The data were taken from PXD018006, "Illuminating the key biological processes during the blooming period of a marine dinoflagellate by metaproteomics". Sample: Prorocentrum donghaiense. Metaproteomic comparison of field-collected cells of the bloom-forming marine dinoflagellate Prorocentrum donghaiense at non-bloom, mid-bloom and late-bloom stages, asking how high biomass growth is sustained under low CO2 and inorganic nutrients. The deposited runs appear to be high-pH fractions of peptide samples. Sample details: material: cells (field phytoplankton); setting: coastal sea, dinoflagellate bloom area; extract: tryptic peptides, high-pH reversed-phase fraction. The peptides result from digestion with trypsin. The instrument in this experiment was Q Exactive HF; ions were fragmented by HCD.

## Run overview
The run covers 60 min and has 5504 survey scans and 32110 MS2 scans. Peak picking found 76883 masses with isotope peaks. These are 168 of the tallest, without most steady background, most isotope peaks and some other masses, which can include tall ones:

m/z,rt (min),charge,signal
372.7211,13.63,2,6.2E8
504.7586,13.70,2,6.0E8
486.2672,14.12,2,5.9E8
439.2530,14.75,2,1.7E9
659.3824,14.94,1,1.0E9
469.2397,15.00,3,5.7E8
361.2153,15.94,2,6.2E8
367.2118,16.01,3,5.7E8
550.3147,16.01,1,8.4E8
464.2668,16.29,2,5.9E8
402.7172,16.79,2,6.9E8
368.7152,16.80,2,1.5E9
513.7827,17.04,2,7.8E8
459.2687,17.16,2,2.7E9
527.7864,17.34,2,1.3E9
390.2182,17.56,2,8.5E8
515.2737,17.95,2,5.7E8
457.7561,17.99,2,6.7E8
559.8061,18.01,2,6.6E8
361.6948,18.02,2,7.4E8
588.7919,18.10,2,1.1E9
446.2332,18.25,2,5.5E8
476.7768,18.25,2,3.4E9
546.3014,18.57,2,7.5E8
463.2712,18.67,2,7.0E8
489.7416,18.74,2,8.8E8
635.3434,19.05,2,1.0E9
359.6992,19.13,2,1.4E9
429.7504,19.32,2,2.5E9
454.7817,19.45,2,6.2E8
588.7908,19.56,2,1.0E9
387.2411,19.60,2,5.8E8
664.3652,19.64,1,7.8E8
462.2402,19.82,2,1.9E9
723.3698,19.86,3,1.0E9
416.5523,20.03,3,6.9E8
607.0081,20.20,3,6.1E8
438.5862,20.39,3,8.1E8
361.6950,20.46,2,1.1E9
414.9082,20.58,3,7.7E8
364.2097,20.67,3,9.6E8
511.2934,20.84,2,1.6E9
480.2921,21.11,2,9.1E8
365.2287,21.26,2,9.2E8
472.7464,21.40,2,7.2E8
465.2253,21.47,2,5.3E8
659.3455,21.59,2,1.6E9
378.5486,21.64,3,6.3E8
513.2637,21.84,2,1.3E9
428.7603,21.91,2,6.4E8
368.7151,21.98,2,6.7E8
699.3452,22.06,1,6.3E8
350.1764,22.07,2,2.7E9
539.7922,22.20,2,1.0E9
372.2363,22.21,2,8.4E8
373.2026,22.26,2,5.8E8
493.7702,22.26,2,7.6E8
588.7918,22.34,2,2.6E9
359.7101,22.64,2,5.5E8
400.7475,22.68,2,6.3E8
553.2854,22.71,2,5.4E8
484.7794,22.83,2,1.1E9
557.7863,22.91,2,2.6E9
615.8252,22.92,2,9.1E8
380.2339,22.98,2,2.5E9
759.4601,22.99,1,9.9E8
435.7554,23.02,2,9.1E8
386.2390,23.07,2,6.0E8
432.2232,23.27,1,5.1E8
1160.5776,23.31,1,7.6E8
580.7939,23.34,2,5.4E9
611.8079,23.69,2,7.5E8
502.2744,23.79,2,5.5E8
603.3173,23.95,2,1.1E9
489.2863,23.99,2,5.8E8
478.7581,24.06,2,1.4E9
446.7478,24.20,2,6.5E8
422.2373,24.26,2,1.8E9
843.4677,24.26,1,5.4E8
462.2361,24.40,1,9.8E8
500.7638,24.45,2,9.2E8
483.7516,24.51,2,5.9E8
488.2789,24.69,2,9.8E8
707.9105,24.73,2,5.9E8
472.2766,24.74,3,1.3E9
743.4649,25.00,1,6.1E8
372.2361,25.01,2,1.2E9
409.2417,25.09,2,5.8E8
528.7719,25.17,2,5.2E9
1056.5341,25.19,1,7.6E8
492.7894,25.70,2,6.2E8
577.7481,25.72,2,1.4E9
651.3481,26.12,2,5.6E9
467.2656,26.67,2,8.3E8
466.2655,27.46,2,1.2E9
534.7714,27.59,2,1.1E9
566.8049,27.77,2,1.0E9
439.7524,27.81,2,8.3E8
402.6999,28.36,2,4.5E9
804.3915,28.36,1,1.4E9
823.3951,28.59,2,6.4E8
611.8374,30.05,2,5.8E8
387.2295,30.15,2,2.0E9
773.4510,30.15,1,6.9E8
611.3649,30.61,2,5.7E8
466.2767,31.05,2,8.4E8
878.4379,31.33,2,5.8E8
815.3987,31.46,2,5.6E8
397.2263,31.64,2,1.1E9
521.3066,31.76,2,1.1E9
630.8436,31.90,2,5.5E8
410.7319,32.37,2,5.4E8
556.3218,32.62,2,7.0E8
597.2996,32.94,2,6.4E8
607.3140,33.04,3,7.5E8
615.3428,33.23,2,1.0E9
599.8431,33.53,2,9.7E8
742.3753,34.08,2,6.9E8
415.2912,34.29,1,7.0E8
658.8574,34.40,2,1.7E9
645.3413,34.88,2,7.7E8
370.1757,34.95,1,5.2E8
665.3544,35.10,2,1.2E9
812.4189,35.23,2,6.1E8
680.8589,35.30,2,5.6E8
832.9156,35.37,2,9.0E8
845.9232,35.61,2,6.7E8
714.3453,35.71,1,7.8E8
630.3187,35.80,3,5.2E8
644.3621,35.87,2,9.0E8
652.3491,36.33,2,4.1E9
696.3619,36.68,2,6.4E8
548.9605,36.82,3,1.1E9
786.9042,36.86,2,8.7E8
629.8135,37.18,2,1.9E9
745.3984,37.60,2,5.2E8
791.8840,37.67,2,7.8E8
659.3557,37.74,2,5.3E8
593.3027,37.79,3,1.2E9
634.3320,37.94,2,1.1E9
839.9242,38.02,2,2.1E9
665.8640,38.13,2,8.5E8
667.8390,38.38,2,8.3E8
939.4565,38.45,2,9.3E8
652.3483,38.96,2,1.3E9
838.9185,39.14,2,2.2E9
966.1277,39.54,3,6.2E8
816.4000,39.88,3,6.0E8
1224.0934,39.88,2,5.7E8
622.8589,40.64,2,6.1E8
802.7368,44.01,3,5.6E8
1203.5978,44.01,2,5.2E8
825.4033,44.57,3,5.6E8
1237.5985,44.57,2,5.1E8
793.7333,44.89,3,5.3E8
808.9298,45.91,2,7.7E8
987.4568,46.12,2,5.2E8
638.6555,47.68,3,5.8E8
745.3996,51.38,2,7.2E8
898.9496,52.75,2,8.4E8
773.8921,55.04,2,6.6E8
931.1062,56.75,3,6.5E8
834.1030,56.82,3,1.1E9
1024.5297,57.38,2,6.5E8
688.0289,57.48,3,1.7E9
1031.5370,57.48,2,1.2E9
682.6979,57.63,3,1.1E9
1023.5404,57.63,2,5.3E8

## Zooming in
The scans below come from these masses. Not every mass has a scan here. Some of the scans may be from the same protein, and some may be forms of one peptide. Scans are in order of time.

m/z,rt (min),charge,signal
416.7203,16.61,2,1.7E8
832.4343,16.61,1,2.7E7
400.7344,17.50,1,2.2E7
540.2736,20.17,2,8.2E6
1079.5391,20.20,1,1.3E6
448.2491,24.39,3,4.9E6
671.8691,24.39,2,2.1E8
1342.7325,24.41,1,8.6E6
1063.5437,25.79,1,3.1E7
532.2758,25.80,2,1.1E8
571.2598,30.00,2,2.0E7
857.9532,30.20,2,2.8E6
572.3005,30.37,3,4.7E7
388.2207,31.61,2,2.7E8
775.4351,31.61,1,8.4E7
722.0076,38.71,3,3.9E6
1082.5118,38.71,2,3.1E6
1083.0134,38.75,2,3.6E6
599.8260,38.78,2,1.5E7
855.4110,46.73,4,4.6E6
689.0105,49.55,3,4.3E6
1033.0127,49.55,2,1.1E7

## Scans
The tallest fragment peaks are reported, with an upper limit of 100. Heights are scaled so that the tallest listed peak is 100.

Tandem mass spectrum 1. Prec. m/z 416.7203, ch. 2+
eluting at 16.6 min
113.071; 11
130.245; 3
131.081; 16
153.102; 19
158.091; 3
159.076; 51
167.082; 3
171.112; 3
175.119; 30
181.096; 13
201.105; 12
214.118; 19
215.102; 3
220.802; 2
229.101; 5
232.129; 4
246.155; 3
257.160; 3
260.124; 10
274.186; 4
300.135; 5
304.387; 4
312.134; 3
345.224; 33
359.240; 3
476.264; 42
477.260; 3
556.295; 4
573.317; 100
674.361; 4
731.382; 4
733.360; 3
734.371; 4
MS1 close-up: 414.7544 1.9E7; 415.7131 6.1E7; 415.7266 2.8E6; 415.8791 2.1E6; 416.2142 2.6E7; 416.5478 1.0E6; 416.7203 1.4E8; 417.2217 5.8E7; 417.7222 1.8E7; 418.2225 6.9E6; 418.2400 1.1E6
Fragment ions:
  175.119 y1
  274.186 y2
  345.224 y3
  476.264 y4
  573.317 y5
  674.361 y6
  731.382 y7
  159.076 b2
  260.124 b3
  158.091 y1-NH3
  257.160 y2-NH3
  556.295 y5-NH3
  131.081 a2
  232.129 a3
  171.112 AV internal
  201.105 PM-CO internal
  229.101 PM internal
  300.135 PMA internal
Proposed peptide: TGTPMAVR
Confidence in the match: 99%
Also possible: -

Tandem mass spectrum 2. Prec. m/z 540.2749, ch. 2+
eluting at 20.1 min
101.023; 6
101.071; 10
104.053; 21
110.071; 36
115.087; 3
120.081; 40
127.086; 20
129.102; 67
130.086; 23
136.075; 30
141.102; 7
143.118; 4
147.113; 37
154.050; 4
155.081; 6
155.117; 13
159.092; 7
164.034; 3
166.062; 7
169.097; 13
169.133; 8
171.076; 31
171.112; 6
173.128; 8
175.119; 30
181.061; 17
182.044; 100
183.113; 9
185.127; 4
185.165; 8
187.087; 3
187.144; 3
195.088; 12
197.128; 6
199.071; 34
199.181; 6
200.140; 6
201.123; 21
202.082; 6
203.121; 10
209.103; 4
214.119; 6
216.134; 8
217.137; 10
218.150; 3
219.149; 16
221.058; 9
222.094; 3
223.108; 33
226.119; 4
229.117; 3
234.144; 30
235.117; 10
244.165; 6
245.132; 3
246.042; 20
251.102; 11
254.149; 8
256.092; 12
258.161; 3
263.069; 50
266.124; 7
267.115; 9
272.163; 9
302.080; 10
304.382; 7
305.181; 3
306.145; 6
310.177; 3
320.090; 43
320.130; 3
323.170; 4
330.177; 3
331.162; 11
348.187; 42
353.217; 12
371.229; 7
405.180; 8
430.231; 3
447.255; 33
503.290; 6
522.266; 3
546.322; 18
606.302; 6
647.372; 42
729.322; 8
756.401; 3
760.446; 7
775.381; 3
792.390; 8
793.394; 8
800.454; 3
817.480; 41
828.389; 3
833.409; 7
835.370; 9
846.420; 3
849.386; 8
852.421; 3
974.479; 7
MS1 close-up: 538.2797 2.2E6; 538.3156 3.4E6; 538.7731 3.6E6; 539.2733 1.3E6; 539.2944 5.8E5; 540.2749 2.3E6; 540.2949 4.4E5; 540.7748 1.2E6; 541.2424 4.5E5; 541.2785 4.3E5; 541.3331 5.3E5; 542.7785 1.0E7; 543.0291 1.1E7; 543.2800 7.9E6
Fragment ions:
  147.113 y1
  234.144 y2
  348.187 y3
  447.255 y4
  546.322 y5
  647.372 y6
  817.480 y8
  263.069 b2
  320.090 b3
  129.102 y1-H2O
  130.086 y1-NH3
  216.134 y2-H2O
  330.177 y3-H2O
  331.162 y3-NH3
  430.231 y4-NH3
  800.454 y8-NH3
  199.071 b2-CH4SO
  256.092 b3-CH4SO
  302.080 b3-H2O
  828.389 b8-H2O
  371.229 GLTV internal
  104.053 immonium M
Proposed peptide: DM(ox)GLTVVNSK
Confidence in the match: 99%
Also possible: -

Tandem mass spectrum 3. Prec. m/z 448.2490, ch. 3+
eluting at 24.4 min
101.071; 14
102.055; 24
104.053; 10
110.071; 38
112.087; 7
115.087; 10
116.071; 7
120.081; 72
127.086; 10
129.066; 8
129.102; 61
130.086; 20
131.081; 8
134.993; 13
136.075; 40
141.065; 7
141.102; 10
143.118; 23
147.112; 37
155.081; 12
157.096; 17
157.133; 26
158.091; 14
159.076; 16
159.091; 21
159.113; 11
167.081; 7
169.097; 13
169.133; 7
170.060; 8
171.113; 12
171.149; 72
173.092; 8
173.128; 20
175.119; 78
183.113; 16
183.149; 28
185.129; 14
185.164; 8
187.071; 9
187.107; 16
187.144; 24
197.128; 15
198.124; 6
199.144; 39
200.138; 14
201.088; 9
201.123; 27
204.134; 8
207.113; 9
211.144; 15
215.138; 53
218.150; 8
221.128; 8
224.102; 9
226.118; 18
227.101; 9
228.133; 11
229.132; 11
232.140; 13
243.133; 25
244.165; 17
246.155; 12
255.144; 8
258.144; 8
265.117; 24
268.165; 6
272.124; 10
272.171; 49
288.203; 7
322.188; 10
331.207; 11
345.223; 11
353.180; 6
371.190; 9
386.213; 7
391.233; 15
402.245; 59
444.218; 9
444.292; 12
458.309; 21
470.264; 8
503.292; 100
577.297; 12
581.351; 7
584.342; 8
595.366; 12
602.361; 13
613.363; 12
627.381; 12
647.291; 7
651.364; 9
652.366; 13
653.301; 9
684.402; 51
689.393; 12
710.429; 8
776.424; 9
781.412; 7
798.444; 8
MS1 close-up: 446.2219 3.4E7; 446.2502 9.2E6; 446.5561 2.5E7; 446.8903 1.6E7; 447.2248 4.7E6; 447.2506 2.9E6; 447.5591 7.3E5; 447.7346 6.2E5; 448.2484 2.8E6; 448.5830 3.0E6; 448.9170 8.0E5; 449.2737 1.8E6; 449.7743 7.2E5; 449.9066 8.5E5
Fragment ions:
  175.119 y1
  246.155 y2
  345.223 y3
  402.245 y4
  503.292 y5
  602.361 y6
  689.393 y7
  776.424 y8
  199.144 b2
  470.264 b5
  158.091 y1-NH3
  229.132 y2-NH3
  171.149 a2
  228.133 GVA internal
  258.144 VTG internal
  272.124 VDG internal
  371.190 VVDG internal
  112.087 immonium R-NH3
Proposed peptide: VVVDGPSSVTGVAR
Confidence in the match: 99%
Also possible: -

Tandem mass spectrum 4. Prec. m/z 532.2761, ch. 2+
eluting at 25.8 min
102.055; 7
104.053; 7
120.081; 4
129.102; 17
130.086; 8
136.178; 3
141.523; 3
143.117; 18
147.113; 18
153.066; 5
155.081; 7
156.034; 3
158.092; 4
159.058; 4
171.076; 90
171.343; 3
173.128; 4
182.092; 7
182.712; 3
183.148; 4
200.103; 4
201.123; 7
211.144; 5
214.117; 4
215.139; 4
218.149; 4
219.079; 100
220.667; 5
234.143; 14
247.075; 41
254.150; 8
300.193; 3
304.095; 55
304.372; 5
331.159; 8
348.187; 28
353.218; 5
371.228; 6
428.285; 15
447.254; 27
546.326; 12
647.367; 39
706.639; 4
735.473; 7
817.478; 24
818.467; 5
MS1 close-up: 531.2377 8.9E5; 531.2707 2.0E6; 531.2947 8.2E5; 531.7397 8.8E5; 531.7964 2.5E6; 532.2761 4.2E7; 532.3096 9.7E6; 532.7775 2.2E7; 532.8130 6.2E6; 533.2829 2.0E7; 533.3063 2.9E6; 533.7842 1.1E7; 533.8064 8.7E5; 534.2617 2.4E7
Relative to scan 2, the neutral mass is about 16.00 Da lighter. Shared peaks include scan 2's y1, y2, y3, y4, y5, y6 and y8. Shifted by that mass: that scan's b2 to 247.075, b3 to 304.095.
Fragment ions:
  147.113 y1
  234.143 y2
  348.187 y3
  447.254 y4
  546.326 y5
  647.367 y6
  817.478 y8
  247.075 b2
  304.095 b3
  129.102 y1-H2O
  130.086 y1-NH3
  331.159 y3-NH3
  219.079 a2
  173.128 TV-CO internal
  201.123 TV internal
  214.117 VN internal
  215.139 LT internal
  300.193 TVV internal
  371.228 GLTV internal
  104.053 immonium M
Proposed peptide: DMGLTVVNSK
Confidence in the match: 99%
Also possible: -

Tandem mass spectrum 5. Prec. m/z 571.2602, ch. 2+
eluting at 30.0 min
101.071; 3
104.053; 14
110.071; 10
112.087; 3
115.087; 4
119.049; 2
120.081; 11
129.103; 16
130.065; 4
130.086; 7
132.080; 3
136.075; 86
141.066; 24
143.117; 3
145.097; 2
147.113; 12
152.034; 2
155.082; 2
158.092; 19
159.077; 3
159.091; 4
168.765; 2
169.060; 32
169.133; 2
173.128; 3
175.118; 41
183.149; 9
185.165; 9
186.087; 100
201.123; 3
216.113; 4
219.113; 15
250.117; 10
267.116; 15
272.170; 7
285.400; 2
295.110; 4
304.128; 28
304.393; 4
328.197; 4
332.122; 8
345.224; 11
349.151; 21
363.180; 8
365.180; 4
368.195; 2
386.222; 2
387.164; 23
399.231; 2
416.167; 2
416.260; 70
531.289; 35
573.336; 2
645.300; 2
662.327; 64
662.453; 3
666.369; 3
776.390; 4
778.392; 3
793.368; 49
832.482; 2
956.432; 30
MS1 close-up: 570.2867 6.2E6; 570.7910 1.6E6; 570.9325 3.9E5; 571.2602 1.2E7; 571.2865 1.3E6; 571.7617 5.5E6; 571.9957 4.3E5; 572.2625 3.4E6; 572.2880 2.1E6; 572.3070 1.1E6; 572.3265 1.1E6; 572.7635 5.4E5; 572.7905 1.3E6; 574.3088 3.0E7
Fragment ions:
  175.118 y1
  345.224 y3
  416.260 y4
  531.289 y5
  662.327 y6
  793.368 y7
  956.432 y8
  186.087 b2
  349.151 b3
  328.197 y3-NH3
  399.231 y4-NH3
  645.300 y6-NH3
  169.060 b2-NH3
  332.122 b3-NH3
  158.092 a2
  267.116 YM-CO internal
  295.110 YM internal
  104.053 immonium M
  112.087 immonium R-NH3
  136.075 immonium Y
Proposed peptide: ANYMMDAGLR
Confidence in the match: 99%
Also possible: -

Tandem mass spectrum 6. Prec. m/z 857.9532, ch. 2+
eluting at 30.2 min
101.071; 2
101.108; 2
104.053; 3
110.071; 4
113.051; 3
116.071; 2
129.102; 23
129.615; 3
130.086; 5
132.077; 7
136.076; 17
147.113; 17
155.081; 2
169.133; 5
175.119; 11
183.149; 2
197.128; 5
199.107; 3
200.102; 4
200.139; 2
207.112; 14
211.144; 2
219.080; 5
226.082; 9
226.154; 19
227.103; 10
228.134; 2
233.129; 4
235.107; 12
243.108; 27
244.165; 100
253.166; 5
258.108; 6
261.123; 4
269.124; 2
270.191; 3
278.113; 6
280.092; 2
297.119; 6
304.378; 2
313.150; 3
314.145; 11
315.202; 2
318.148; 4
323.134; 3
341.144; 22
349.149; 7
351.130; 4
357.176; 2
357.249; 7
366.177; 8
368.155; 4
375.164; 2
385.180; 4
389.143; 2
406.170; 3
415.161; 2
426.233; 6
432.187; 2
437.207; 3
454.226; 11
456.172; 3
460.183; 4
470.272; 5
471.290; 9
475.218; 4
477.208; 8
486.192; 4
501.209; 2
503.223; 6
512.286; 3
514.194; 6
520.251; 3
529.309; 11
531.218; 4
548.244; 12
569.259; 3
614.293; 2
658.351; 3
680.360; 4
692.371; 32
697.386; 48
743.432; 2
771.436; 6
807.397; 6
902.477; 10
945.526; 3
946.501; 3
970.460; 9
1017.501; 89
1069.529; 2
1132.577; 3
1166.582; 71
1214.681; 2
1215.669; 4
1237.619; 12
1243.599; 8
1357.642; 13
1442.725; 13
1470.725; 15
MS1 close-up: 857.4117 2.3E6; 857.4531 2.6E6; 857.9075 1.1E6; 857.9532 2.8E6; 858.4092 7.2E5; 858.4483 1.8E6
Fragment ions:
  147.113 y1
  244.165 y2
  357.249 y3
  471.290 y4
  697.386 y6
  270.191 b2
  470.272 b4
  658.351 b6
  771.436 b7
  902.477 b8
  1017.501 b9
  1243.599 b11
  1357.642 b12
  1470.725 b13
  129.102 y1-H2O
  130.086 y1-NH3
  226.154 y2-H2O
  680.360 y6-NH3
  253.166 b2-NH3
  1442.725 a13
  323.134 PEN-H2O internal
  341.144 PEN internal
  357.176 ENL internal
  454.226 PENL internal
  456.172 DPEN internal
  101.108 immonium K
  104.053 immonium M
Proposed peptide: IRAESTIMDPENLPK via the M+1 peak
Confidence in the match: 90%
Also possible: -

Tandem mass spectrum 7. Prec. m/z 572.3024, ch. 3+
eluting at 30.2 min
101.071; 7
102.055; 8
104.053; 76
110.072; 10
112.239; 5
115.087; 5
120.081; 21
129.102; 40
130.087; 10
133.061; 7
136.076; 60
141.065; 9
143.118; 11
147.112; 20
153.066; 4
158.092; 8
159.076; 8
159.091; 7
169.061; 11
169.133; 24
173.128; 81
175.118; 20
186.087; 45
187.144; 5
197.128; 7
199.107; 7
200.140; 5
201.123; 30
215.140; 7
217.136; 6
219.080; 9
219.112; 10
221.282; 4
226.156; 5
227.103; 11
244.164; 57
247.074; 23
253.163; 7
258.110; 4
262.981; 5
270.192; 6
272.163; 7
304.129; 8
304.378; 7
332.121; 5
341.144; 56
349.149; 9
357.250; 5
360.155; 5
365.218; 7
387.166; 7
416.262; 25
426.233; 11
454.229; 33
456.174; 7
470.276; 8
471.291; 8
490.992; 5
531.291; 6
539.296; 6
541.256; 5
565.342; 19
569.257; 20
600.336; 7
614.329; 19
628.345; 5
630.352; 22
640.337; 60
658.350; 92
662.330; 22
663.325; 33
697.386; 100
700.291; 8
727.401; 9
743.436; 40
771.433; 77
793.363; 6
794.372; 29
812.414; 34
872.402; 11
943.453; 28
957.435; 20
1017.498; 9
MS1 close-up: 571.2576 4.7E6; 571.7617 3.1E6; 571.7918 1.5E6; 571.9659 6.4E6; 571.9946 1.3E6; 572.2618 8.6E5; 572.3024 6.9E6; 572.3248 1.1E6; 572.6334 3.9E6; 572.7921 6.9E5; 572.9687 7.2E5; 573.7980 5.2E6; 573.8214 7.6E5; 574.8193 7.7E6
Fragment ions:
  147.112 y1
  244.164 y2
  357.250 y3
  471.291 y4
  600.336 y5
  697.386 y6
  812.414 y7
  943.453 y8
  270.192 b2
  470.276 b4
  658.350 b6
  771.433 b7
  1017.498 b9
  129.102 y1-H2O
  130.087 y1-NH3
  226.156 y2-H2O
  253.163 b2-NH3
  539.296 b5-H2O
  640.337 b6-H2O
  630.352 a6
  743.436 a7
  341.144 PEN internal
  360.155 IMD internal
  454.229 PENL internal
  456.174 DPEN internal
  102.055 immonium E
  104.053 immonium M
Proposed peptide: IRAESTIMDPENLPK via the M+1 peak
Confidence in the match: 99%
Also possible: -

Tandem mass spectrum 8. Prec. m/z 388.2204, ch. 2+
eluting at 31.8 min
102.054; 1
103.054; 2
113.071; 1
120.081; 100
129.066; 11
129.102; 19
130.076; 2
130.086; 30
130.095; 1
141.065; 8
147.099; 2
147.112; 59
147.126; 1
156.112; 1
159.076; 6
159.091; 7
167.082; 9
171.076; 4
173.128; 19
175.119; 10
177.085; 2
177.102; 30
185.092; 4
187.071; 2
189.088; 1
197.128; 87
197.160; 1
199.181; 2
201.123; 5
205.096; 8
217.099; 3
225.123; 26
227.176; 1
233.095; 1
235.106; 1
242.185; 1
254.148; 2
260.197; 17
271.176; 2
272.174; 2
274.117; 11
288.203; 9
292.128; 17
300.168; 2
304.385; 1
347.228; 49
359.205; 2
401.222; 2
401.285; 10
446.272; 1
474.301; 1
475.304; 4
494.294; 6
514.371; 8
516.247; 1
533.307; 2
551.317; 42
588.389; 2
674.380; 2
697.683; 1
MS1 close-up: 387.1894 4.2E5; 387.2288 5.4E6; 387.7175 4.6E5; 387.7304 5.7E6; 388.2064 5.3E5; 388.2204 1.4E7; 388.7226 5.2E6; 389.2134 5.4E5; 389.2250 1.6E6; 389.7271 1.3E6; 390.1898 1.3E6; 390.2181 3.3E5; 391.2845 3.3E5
Fragment ions:
  147.112 y1
  260.197 y2
  347.228 y3
  494.294 y4
  551.317 y5
  225.123 b2
  516.247 b5
  129.102 y1-H2O
  130.086 y1-NH3
  242.185 y2-H2O
  533.307 y5-H2O
  197.128 a2
  254.148 a3
  173.128 SI-CO internal
  177.102 GF-CO internal
  201.123 SI internal
  205.096 GF internal
  217.099 FS-H2O internal
  235.106 FS internal
  274.117 GFS-H2O internal
  292.128 GFS internal
  120.081 immonium F
Proposed peptide: (pyro)-QLGFSIK
Confidence in the match: 85%
Also possible: -

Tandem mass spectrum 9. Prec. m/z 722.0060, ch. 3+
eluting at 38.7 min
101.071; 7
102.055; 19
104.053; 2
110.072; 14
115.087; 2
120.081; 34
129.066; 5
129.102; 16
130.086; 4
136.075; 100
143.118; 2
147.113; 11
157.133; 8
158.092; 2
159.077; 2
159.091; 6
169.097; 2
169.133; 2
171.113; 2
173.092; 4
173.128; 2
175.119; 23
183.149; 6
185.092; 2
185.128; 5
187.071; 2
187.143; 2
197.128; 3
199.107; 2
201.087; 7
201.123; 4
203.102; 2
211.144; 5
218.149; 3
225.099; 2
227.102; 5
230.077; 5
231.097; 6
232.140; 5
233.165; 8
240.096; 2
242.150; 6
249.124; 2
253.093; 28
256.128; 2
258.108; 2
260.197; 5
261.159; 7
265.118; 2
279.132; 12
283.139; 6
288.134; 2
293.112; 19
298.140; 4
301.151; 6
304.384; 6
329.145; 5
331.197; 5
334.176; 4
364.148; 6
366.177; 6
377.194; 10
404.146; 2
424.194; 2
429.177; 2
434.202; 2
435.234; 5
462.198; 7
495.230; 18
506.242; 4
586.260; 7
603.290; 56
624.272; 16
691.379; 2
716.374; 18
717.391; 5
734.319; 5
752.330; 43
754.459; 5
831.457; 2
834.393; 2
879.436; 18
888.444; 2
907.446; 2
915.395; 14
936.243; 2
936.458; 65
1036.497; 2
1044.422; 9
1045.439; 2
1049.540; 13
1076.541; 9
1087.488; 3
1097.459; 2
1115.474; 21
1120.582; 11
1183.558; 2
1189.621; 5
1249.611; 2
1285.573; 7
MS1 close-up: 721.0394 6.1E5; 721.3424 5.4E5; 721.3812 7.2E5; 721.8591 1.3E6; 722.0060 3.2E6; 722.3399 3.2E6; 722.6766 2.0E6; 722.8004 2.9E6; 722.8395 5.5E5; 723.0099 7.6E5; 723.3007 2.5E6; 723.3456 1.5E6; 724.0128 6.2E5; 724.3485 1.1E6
Fragment ions:
  175.119 y1
  377.194 y3
  506.242 y4
  603.290 y5
  716.374 y6
  879.436 y7
  936.458 y8
  1049.540 y9
  1120.582 y10
  1249.611 y11
  424.194 b5
  495.230 b6
  624.272 b7
  752.330 b8
  915.395 b9
  1115.474 b11
  1285.573 b13
  158.092 y1-NH3
  586.260 y5-NH3
  734.319 b8-H2O
  1097.459 b11-H2O
  129.066 GA internal
  143.118 LG-CO internal
  157.133 AL-CO internal
  159.077 TG internal
  171.113 LG internal
  173.092 AT internal
  183.149 LP-CO internal
  185.128 AL internal
  199.107 PE-CO internal
  201.087 AE internal
  211.144 LP internal
  227.102 PE internal
  240.096 EQ-H2O internal
  242.150 ALG internal
  258.108 EQ internal
  265.118 YE-CO internal
  293.112 YE internal
  298.140 PEA internal
  301.151 ATGA internal
  329.145 AEQ internal
  334.176 LGY internal
  364.148 YEA internal
  429.177 PEAM internal
  101.071 immonium Q
  102.055 immonium E
  104.053 immonium M
  110.072 immonium H
  136.075 immonium Y
Proposed peptide: HGATGAEQYEALGYLPEAMR
Confidence in the match: 99%
Also possible: -

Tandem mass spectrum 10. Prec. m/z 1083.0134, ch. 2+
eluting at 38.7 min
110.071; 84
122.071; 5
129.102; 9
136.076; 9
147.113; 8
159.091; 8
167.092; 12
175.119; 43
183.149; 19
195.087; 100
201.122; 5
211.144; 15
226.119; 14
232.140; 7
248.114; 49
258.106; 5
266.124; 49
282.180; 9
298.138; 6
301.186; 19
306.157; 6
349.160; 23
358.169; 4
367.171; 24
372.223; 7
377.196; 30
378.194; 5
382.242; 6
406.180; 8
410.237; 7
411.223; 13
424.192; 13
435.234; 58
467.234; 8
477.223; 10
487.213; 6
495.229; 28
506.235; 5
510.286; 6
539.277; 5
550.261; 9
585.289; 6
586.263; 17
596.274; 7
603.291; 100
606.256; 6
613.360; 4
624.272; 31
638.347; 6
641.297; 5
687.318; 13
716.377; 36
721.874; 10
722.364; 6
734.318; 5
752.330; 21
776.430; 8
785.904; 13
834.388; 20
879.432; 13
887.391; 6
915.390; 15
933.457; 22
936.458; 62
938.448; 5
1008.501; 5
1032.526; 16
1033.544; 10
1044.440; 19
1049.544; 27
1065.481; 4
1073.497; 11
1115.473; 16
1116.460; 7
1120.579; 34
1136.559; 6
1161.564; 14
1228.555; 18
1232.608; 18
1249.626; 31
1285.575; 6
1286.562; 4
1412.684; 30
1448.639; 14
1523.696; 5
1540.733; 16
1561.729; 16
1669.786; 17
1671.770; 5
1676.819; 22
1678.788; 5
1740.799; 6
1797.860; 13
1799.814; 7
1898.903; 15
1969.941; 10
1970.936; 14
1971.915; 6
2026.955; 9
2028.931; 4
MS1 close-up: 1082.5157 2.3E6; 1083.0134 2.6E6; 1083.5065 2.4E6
Fragment ions:
  175.119 y1
  306.157 y2
  377.196 y3
  506.235 y4
  603.291 y5
  716.377 y6
  879.432 y7
  936.458 y8
  1049.544 y9
  1120.579 y10
  1249.626 y11
  1412.684 y12
  1540.733 y13
  1669.786 y14
  1740.799 y15
  1797.860 y16
  1898.903 y17
  1969.941 y18
  2026.955 y19
  195.087 b2
  266.124 b3
  367.171 b4
  424.192 b5
  495.229 b6
  624.272 b7
  752.330 b8
  915.390 b9
  1044.440 b10
  1115.473 b11
  1228.555 b12
  1285.575 b13
  1448.639 b14
  1561.729 b15
  586.263 y5-NH3
  1032.526 y9-NH3
  1232.608 y11-NH3
  248.114 b3-H2O
  349.160 b4-H2O
  406.180 b5-H2O
  477.223 b6-H2O
  606.256 b7-H2O
  734.318 b8-H2O
  167.092 a2
  467.234 a6
  596.274 a7
  1073.497 parent-H2O++
  183.149 LP-CO internal
  211.144 LP internal
  258.106 EQ internal
  298.138 PEA internal
  411.223 LPEA internal
  110.071 immonium H
  136.076 immonium Y
  1970.936 y18 isotope
Proposed peptide: HGATGAEQYEALGYLPEAMR via the M+1 peak
Confidence in the match: 99%
Also possible: -

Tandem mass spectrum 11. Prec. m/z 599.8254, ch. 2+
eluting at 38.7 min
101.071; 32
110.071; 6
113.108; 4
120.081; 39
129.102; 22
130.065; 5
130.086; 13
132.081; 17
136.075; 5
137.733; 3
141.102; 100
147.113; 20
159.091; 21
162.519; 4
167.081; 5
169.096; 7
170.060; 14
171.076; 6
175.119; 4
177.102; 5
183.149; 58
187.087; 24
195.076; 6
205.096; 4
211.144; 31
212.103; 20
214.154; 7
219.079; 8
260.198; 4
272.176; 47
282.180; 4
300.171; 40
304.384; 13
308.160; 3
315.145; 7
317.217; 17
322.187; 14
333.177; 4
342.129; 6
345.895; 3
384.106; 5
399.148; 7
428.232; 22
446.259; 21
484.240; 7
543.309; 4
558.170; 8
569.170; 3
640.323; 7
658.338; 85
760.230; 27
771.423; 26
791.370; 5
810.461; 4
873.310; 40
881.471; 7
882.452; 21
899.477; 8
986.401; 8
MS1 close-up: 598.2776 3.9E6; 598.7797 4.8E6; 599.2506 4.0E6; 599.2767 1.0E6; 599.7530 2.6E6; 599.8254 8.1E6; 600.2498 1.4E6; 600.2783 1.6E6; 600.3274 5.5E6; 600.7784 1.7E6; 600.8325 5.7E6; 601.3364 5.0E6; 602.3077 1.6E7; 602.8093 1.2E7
Fragment ions:
  147.113 y1
  260.198 y2
  317.217 y3
  446.259 y4
  658.338 y6
  771.423 y7
  899.477 y8
  300.171 b2
  428.232 b3
  129.102 y1-H2O
  130.086 y1-NH3
  640.323 y6-H2O
  881.471 y8-H2O
  272.176 a2
  342.129 PDE internal
  399.148 PDEG internal
  101.071 immonium Q
  159.091 immonium W
Proposed peptide: LWQIPDEGLK
Confidence in the match: 99%
Also possible: -

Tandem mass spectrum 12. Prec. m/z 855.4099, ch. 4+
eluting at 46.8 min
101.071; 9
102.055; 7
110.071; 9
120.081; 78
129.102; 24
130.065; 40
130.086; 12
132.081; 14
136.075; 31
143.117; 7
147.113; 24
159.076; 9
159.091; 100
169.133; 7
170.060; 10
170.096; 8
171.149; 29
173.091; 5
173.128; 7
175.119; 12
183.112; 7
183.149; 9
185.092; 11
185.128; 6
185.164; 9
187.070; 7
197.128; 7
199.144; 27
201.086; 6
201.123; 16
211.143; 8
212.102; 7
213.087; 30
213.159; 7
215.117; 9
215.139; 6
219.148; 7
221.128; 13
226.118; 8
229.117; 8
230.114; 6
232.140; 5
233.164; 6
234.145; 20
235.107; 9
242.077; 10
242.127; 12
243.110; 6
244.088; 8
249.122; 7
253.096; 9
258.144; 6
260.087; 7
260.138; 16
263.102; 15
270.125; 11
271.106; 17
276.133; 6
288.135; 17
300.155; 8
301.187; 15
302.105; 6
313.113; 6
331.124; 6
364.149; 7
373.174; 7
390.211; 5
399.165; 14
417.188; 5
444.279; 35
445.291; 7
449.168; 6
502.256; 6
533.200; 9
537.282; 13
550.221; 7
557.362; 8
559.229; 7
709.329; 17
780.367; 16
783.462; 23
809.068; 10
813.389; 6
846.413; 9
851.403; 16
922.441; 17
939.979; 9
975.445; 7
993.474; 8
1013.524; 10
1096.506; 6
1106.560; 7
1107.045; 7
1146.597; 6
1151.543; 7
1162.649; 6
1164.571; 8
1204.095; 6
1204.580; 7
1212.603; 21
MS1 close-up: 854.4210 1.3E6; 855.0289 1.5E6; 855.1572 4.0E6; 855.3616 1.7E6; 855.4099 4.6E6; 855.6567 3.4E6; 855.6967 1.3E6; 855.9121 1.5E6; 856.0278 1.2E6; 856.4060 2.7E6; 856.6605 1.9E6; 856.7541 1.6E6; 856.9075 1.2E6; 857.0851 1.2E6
Fragment ions:
  147.113 y1
  234.145 y2
  444.279 y4
  557.362 y5
  783.462 y7
  1162.649 y10
  939.979 y16++
  1013.524 y17++
  1106.560 y18++
  1212.603 y20++
  846.413 y21+++
  288.135 b2
  550.221 b4
  129.102 y1-H2O
  130.086 y1-NH3
  1204.095 y20-NH3++
  270.125 b2-H2O
  417.188 b3-H2O
  260.138 a2
  242.077 DSG-H2O internal
  258.144 SGL internal
  260.087 DSG internal
  331.124 ADSG internal
  364.149 TFD internal
  373.174 DSGL internal
  399.165 PDW internal
  449.168 FDAD internal
  102.055 immonium E
  110.071 immonium H
  120.081 immonium F
  159.091 immonium W
Proposed peptide: WTFDADSGLPDWFTEDENKHNKPELPISK via the M+2 peak
Confidence in the match: 90%
Also possible: -

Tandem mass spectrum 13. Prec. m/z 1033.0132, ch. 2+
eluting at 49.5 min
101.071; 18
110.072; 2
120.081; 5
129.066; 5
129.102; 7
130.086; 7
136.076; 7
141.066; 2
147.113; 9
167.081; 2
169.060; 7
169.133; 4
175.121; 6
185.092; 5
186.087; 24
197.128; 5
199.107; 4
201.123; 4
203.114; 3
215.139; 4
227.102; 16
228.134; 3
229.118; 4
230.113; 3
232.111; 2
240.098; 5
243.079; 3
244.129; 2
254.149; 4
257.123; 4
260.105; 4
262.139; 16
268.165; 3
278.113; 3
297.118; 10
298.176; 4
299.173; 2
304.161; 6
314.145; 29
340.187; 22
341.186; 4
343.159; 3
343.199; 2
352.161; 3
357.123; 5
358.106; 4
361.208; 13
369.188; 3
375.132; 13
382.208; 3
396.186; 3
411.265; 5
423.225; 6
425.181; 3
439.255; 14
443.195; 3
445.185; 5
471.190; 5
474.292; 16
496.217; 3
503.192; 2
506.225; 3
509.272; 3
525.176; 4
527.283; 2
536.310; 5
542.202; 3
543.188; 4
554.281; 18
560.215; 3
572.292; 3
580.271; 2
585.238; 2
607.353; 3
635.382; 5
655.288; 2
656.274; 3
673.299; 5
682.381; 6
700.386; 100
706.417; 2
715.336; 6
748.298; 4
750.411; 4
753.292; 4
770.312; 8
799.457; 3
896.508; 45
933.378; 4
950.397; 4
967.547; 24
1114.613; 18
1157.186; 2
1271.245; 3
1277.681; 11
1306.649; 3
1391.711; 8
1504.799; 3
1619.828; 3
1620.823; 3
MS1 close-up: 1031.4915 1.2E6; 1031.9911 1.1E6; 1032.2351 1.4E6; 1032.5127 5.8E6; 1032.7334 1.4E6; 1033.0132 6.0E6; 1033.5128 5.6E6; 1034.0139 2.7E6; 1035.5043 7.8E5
Fragment ions:
  147.113 y1
  262.139 y2
  361.208 y3
  474.292 y4
  700.386 y6
  799.457 y7
  896.508 y8
  967.547 y9
  1114.613 y10
  1277.681 y11
  1391.711 y12
  1504.799 y13
  1619.828 y14
  186.087 b2
  314.145 b3
  445.185 b4
  560.215 b5
  673.299 b6
  950.397 b8
  129.102 y1-H2O
  130.086 y1-NH3
  244.129 y2-H2O
  343.199 y3-H2O
  682.381 y6-H2O
  169.060 b2-NH3
  297.118 b3-NH3
  542.202 b5-H2O
  543.188 b5-NH3
  655.288 b6-H2O
  656.274 b6-NH3
  770.312 b7-NH3
  933.378 b8-NH3
  169.133 PV-CO internal
  197.128 PV internal
  199.107 PE-CO internal
  201.123 DL-CO internal
  227.102 PE internal
  228.134 LN internal
  229.118 DL internal
  232.111 QM-CO internal
  257.123 QQ internal
  260.105 QM internal
  268.165 APV internal
  278.113 NY internal
  340.187 PEL internal
  343.159 DLN internal
  375.132 QMD internal
  423.225 PVPE internal
  425.181 NYF internal
  439.255 VPEL internal
  496.217 NYFA internal
  503.192 QQMD internal
  506.225 DLNY internal
  536.310 PVPEL internal
  554.281 PELVD internal
  101.071 immonium Q
  120.081 immonium F
  136.076 immonium Y
  1620.823 y14 isotope
Proposed peptide: GQQMDLNYFAPVPELVDK via the M+1 peak
Confidence in the match: 99%
Also possible: -

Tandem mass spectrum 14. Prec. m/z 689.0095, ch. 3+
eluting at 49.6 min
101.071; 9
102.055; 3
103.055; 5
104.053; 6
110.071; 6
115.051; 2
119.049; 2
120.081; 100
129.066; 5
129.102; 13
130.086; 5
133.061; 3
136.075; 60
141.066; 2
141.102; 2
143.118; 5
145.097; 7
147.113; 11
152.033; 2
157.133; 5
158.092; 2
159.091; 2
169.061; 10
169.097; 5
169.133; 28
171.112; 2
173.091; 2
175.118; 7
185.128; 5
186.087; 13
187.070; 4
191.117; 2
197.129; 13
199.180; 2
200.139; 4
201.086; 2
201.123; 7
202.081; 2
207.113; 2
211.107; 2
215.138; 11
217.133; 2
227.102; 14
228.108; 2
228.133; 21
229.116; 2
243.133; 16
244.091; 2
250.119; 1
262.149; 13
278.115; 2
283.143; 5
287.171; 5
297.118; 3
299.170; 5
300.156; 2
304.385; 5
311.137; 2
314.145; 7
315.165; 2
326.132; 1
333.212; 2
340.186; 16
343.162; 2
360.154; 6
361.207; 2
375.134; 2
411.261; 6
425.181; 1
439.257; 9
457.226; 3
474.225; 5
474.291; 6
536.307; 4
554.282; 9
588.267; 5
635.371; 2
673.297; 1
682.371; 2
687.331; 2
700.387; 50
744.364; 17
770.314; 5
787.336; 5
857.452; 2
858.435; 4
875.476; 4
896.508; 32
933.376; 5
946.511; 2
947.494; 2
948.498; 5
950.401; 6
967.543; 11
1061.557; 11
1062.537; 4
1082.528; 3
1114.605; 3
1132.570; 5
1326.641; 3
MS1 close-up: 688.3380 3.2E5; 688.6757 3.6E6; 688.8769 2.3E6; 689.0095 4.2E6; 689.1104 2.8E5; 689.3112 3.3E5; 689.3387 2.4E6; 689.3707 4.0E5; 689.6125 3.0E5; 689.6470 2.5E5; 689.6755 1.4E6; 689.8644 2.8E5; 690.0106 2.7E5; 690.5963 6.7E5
Fragment ions:
  147.113 y1
  361.207 y3
  474.291 y4
  700.387 y6
  896.508 y8
  967.543 y9
  1114.605 y10
  186.087 b2
  314.145 b3
  673.297 b6
  787.336 b7
  950.401 b8
  129.102 y1-H2O
  130.086 y1-NH3
  682.371 y6-H2O
  169.061 b2-NH3
  297.118 b3-NH3
  770.314 b7-NH3
  933.376 b8-NH3
  158.092 a2
  141.102 AP-CO internal
  169.097 AP internal
  169.133 PV-CO internal
  197.129 PV internal
  200.139 LN-CO internal
  201.123 DL-CO internal
  215.138 EL-CO internal
  227.102 PE internal
  228.133 LN internal
  229.116 DL internal
  243.133 EL internal
  250.119 NY-CO internal
  278.115 NY internal
  283.143 YF-CO internal
  311.137 YF internal
  340.186 PEL internal
  343.162 DLN internal
  375.134 QMD internal
  425.181 NYF internal
  439.257 VPEL internal
  457.226 ELVD internal
  536.307 PVPEL internal
  554.282 PELVD internal
  635.371 PVPELV internal
  101.071 immonium Q
  102.055 immonium E
  104.053 immonium M
  120.081 immonium F
  136.075 immonium Y
Proposed peptide: GQQMDLNYFAPVPELVDK via the M+1 peak
Confidence in the match: 99%
Also possible: -

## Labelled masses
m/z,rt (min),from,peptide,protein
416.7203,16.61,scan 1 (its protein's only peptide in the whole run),TGTPMAVR,GS catalytic domain-containing protein (A0ABN9QA86) (rests on one peptide)
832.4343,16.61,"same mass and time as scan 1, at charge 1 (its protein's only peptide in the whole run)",TGTPMAVR,GS catalytic domain-containing protein (A0ABN9QA86) (rests on one peptide)
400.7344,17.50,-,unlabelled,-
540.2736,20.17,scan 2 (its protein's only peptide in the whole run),DM(ox)GLTVVNSK,"Cytochrome c oxidase subunit 5B, mitochondrial (A0ABN9T5J3) (rests on one peptide)"
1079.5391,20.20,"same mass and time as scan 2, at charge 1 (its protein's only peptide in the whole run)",DM(ox)GLTVVNSK,"Cytochrome c oxidase subunit 5B, mitochondrial (A0ABN9T5J3) (rests on one peptide)"
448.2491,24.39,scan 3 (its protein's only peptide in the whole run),VVVDGPSSVTGVAR,Large ribosomal subunit protein eL14 domain-containing protein (A0ABN9Q0M9) (rests on one peptide)
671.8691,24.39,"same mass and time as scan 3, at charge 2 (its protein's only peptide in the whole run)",VVVDGPSSVTGVAR,Large ribosomal subunit protein eL14 domain-containing protein (A0ABN9Q0M9) (rests on one peptide)
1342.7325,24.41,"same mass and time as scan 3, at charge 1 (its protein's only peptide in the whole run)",VVVDGPSSVTGVAR,Large ribosomal subunit protein eL14 domain-containing protein (A0ABN9Q0M9) (rests on one peptide)
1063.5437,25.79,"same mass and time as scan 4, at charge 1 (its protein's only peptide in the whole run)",DMGLTVVNSK,"Cytochrome c oxidase subunit 5B, mitochondrial (A0ABN9T5J3) (rests on one peptide)"
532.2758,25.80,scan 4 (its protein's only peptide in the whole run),DMGLTVVNSK,"Cytochrome c oxidase subunit 5B, mitochondrial (A0ABN9T5J3) (rests on one peptide)"
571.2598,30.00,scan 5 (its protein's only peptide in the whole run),ANYMMDAGLR,Uncharacterized protein (A0ABN9XB44) (rests on one peptide)
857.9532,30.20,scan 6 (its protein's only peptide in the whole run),IRAESTIMDPENLPK via the M+1 peak,"Cytochrome c oxidase subunit 5B, mitochondrial (A0ABN9T5J3) (rests on one peptide)"
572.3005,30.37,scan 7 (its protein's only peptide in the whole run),IRAESTIMDPENLPK via the M+1 peak,"Cytochrome c oxidase subunit 5B, mitochondrial (A0ABN9T5J3) (rests on one peptide)"
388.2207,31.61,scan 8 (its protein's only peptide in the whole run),(pyro)-QLGFSIK,Uncharacterized protein (A0ABN9XCG4) (rests on one peptide)
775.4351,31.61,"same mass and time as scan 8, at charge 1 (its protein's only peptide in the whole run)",(pyro)-QLGFSIK,Uncharacterized protein (A0ABN9XCG4) (rests on one peptide)
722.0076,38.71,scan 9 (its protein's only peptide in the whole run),HGATGAEQYEALGYLPEAMR,glutamate--tRNA ligase (A0ABN9TNV8) (rests on one peptide)
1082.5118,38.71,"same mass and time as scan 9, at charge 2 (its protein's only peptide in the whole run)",HGATGAEQYEALGYLPEAMR,glutamate--tRNA ligase (A0ABN9TNV8) (rests on one peptide)
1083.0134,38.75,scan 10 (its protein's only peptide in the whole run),HGATGAEQYEALGYLPEAMR via the M+1 peak,glutamate--tRNA ligase (A0ABN9TNV8) (rests on one peptide)
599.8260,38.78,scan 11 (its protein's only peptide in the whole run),LWQIPDEGLK,Coronin (A0ABN9UXK7) (rests on one peptide)
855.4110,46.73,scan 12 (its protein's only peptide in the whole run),WTFDADSGLPDWFTEDENKHNKPELPISK via the M+2 peak,Ribosomal RNA methyltransferase SPB1-like C-terminal domain-containing protein (A0ABN9UIT6) (rests on one peptide)
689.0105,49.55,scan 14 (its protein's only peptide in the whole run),GQQMDLNYFAPVPELVDK via the M+1 peak,GS catalytic domain-containing protein (A0ABN9QA86) (rests on one peptide)
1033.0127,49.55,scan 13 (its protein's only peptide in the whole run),GQQMDLNYFAPVPELVDK via the M+1 peak,GS catalytic domain-containing protein (A0ABN9QA86) (rests on one peptide)

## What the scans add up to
- Scans 1, 13 and 14: 2 peptides of GS catalytic domain-containing protein (PCOR1329_LOCUS10156, A0ABN9QA86, Prorocentrum cordatum). These scans cover residues 259-276 and 288-295 of its 713 residues.
- Scans 2, 4, 6 and 7: 2 peptides of Cytochrome c oxidase subunit 5B, mitochondrial (PCOR1329_LOCUS35788, A0ABN9T5J3, Prorocentrum cordatum). These scans cover residues 85-99 and 108-117 of its 720 residues.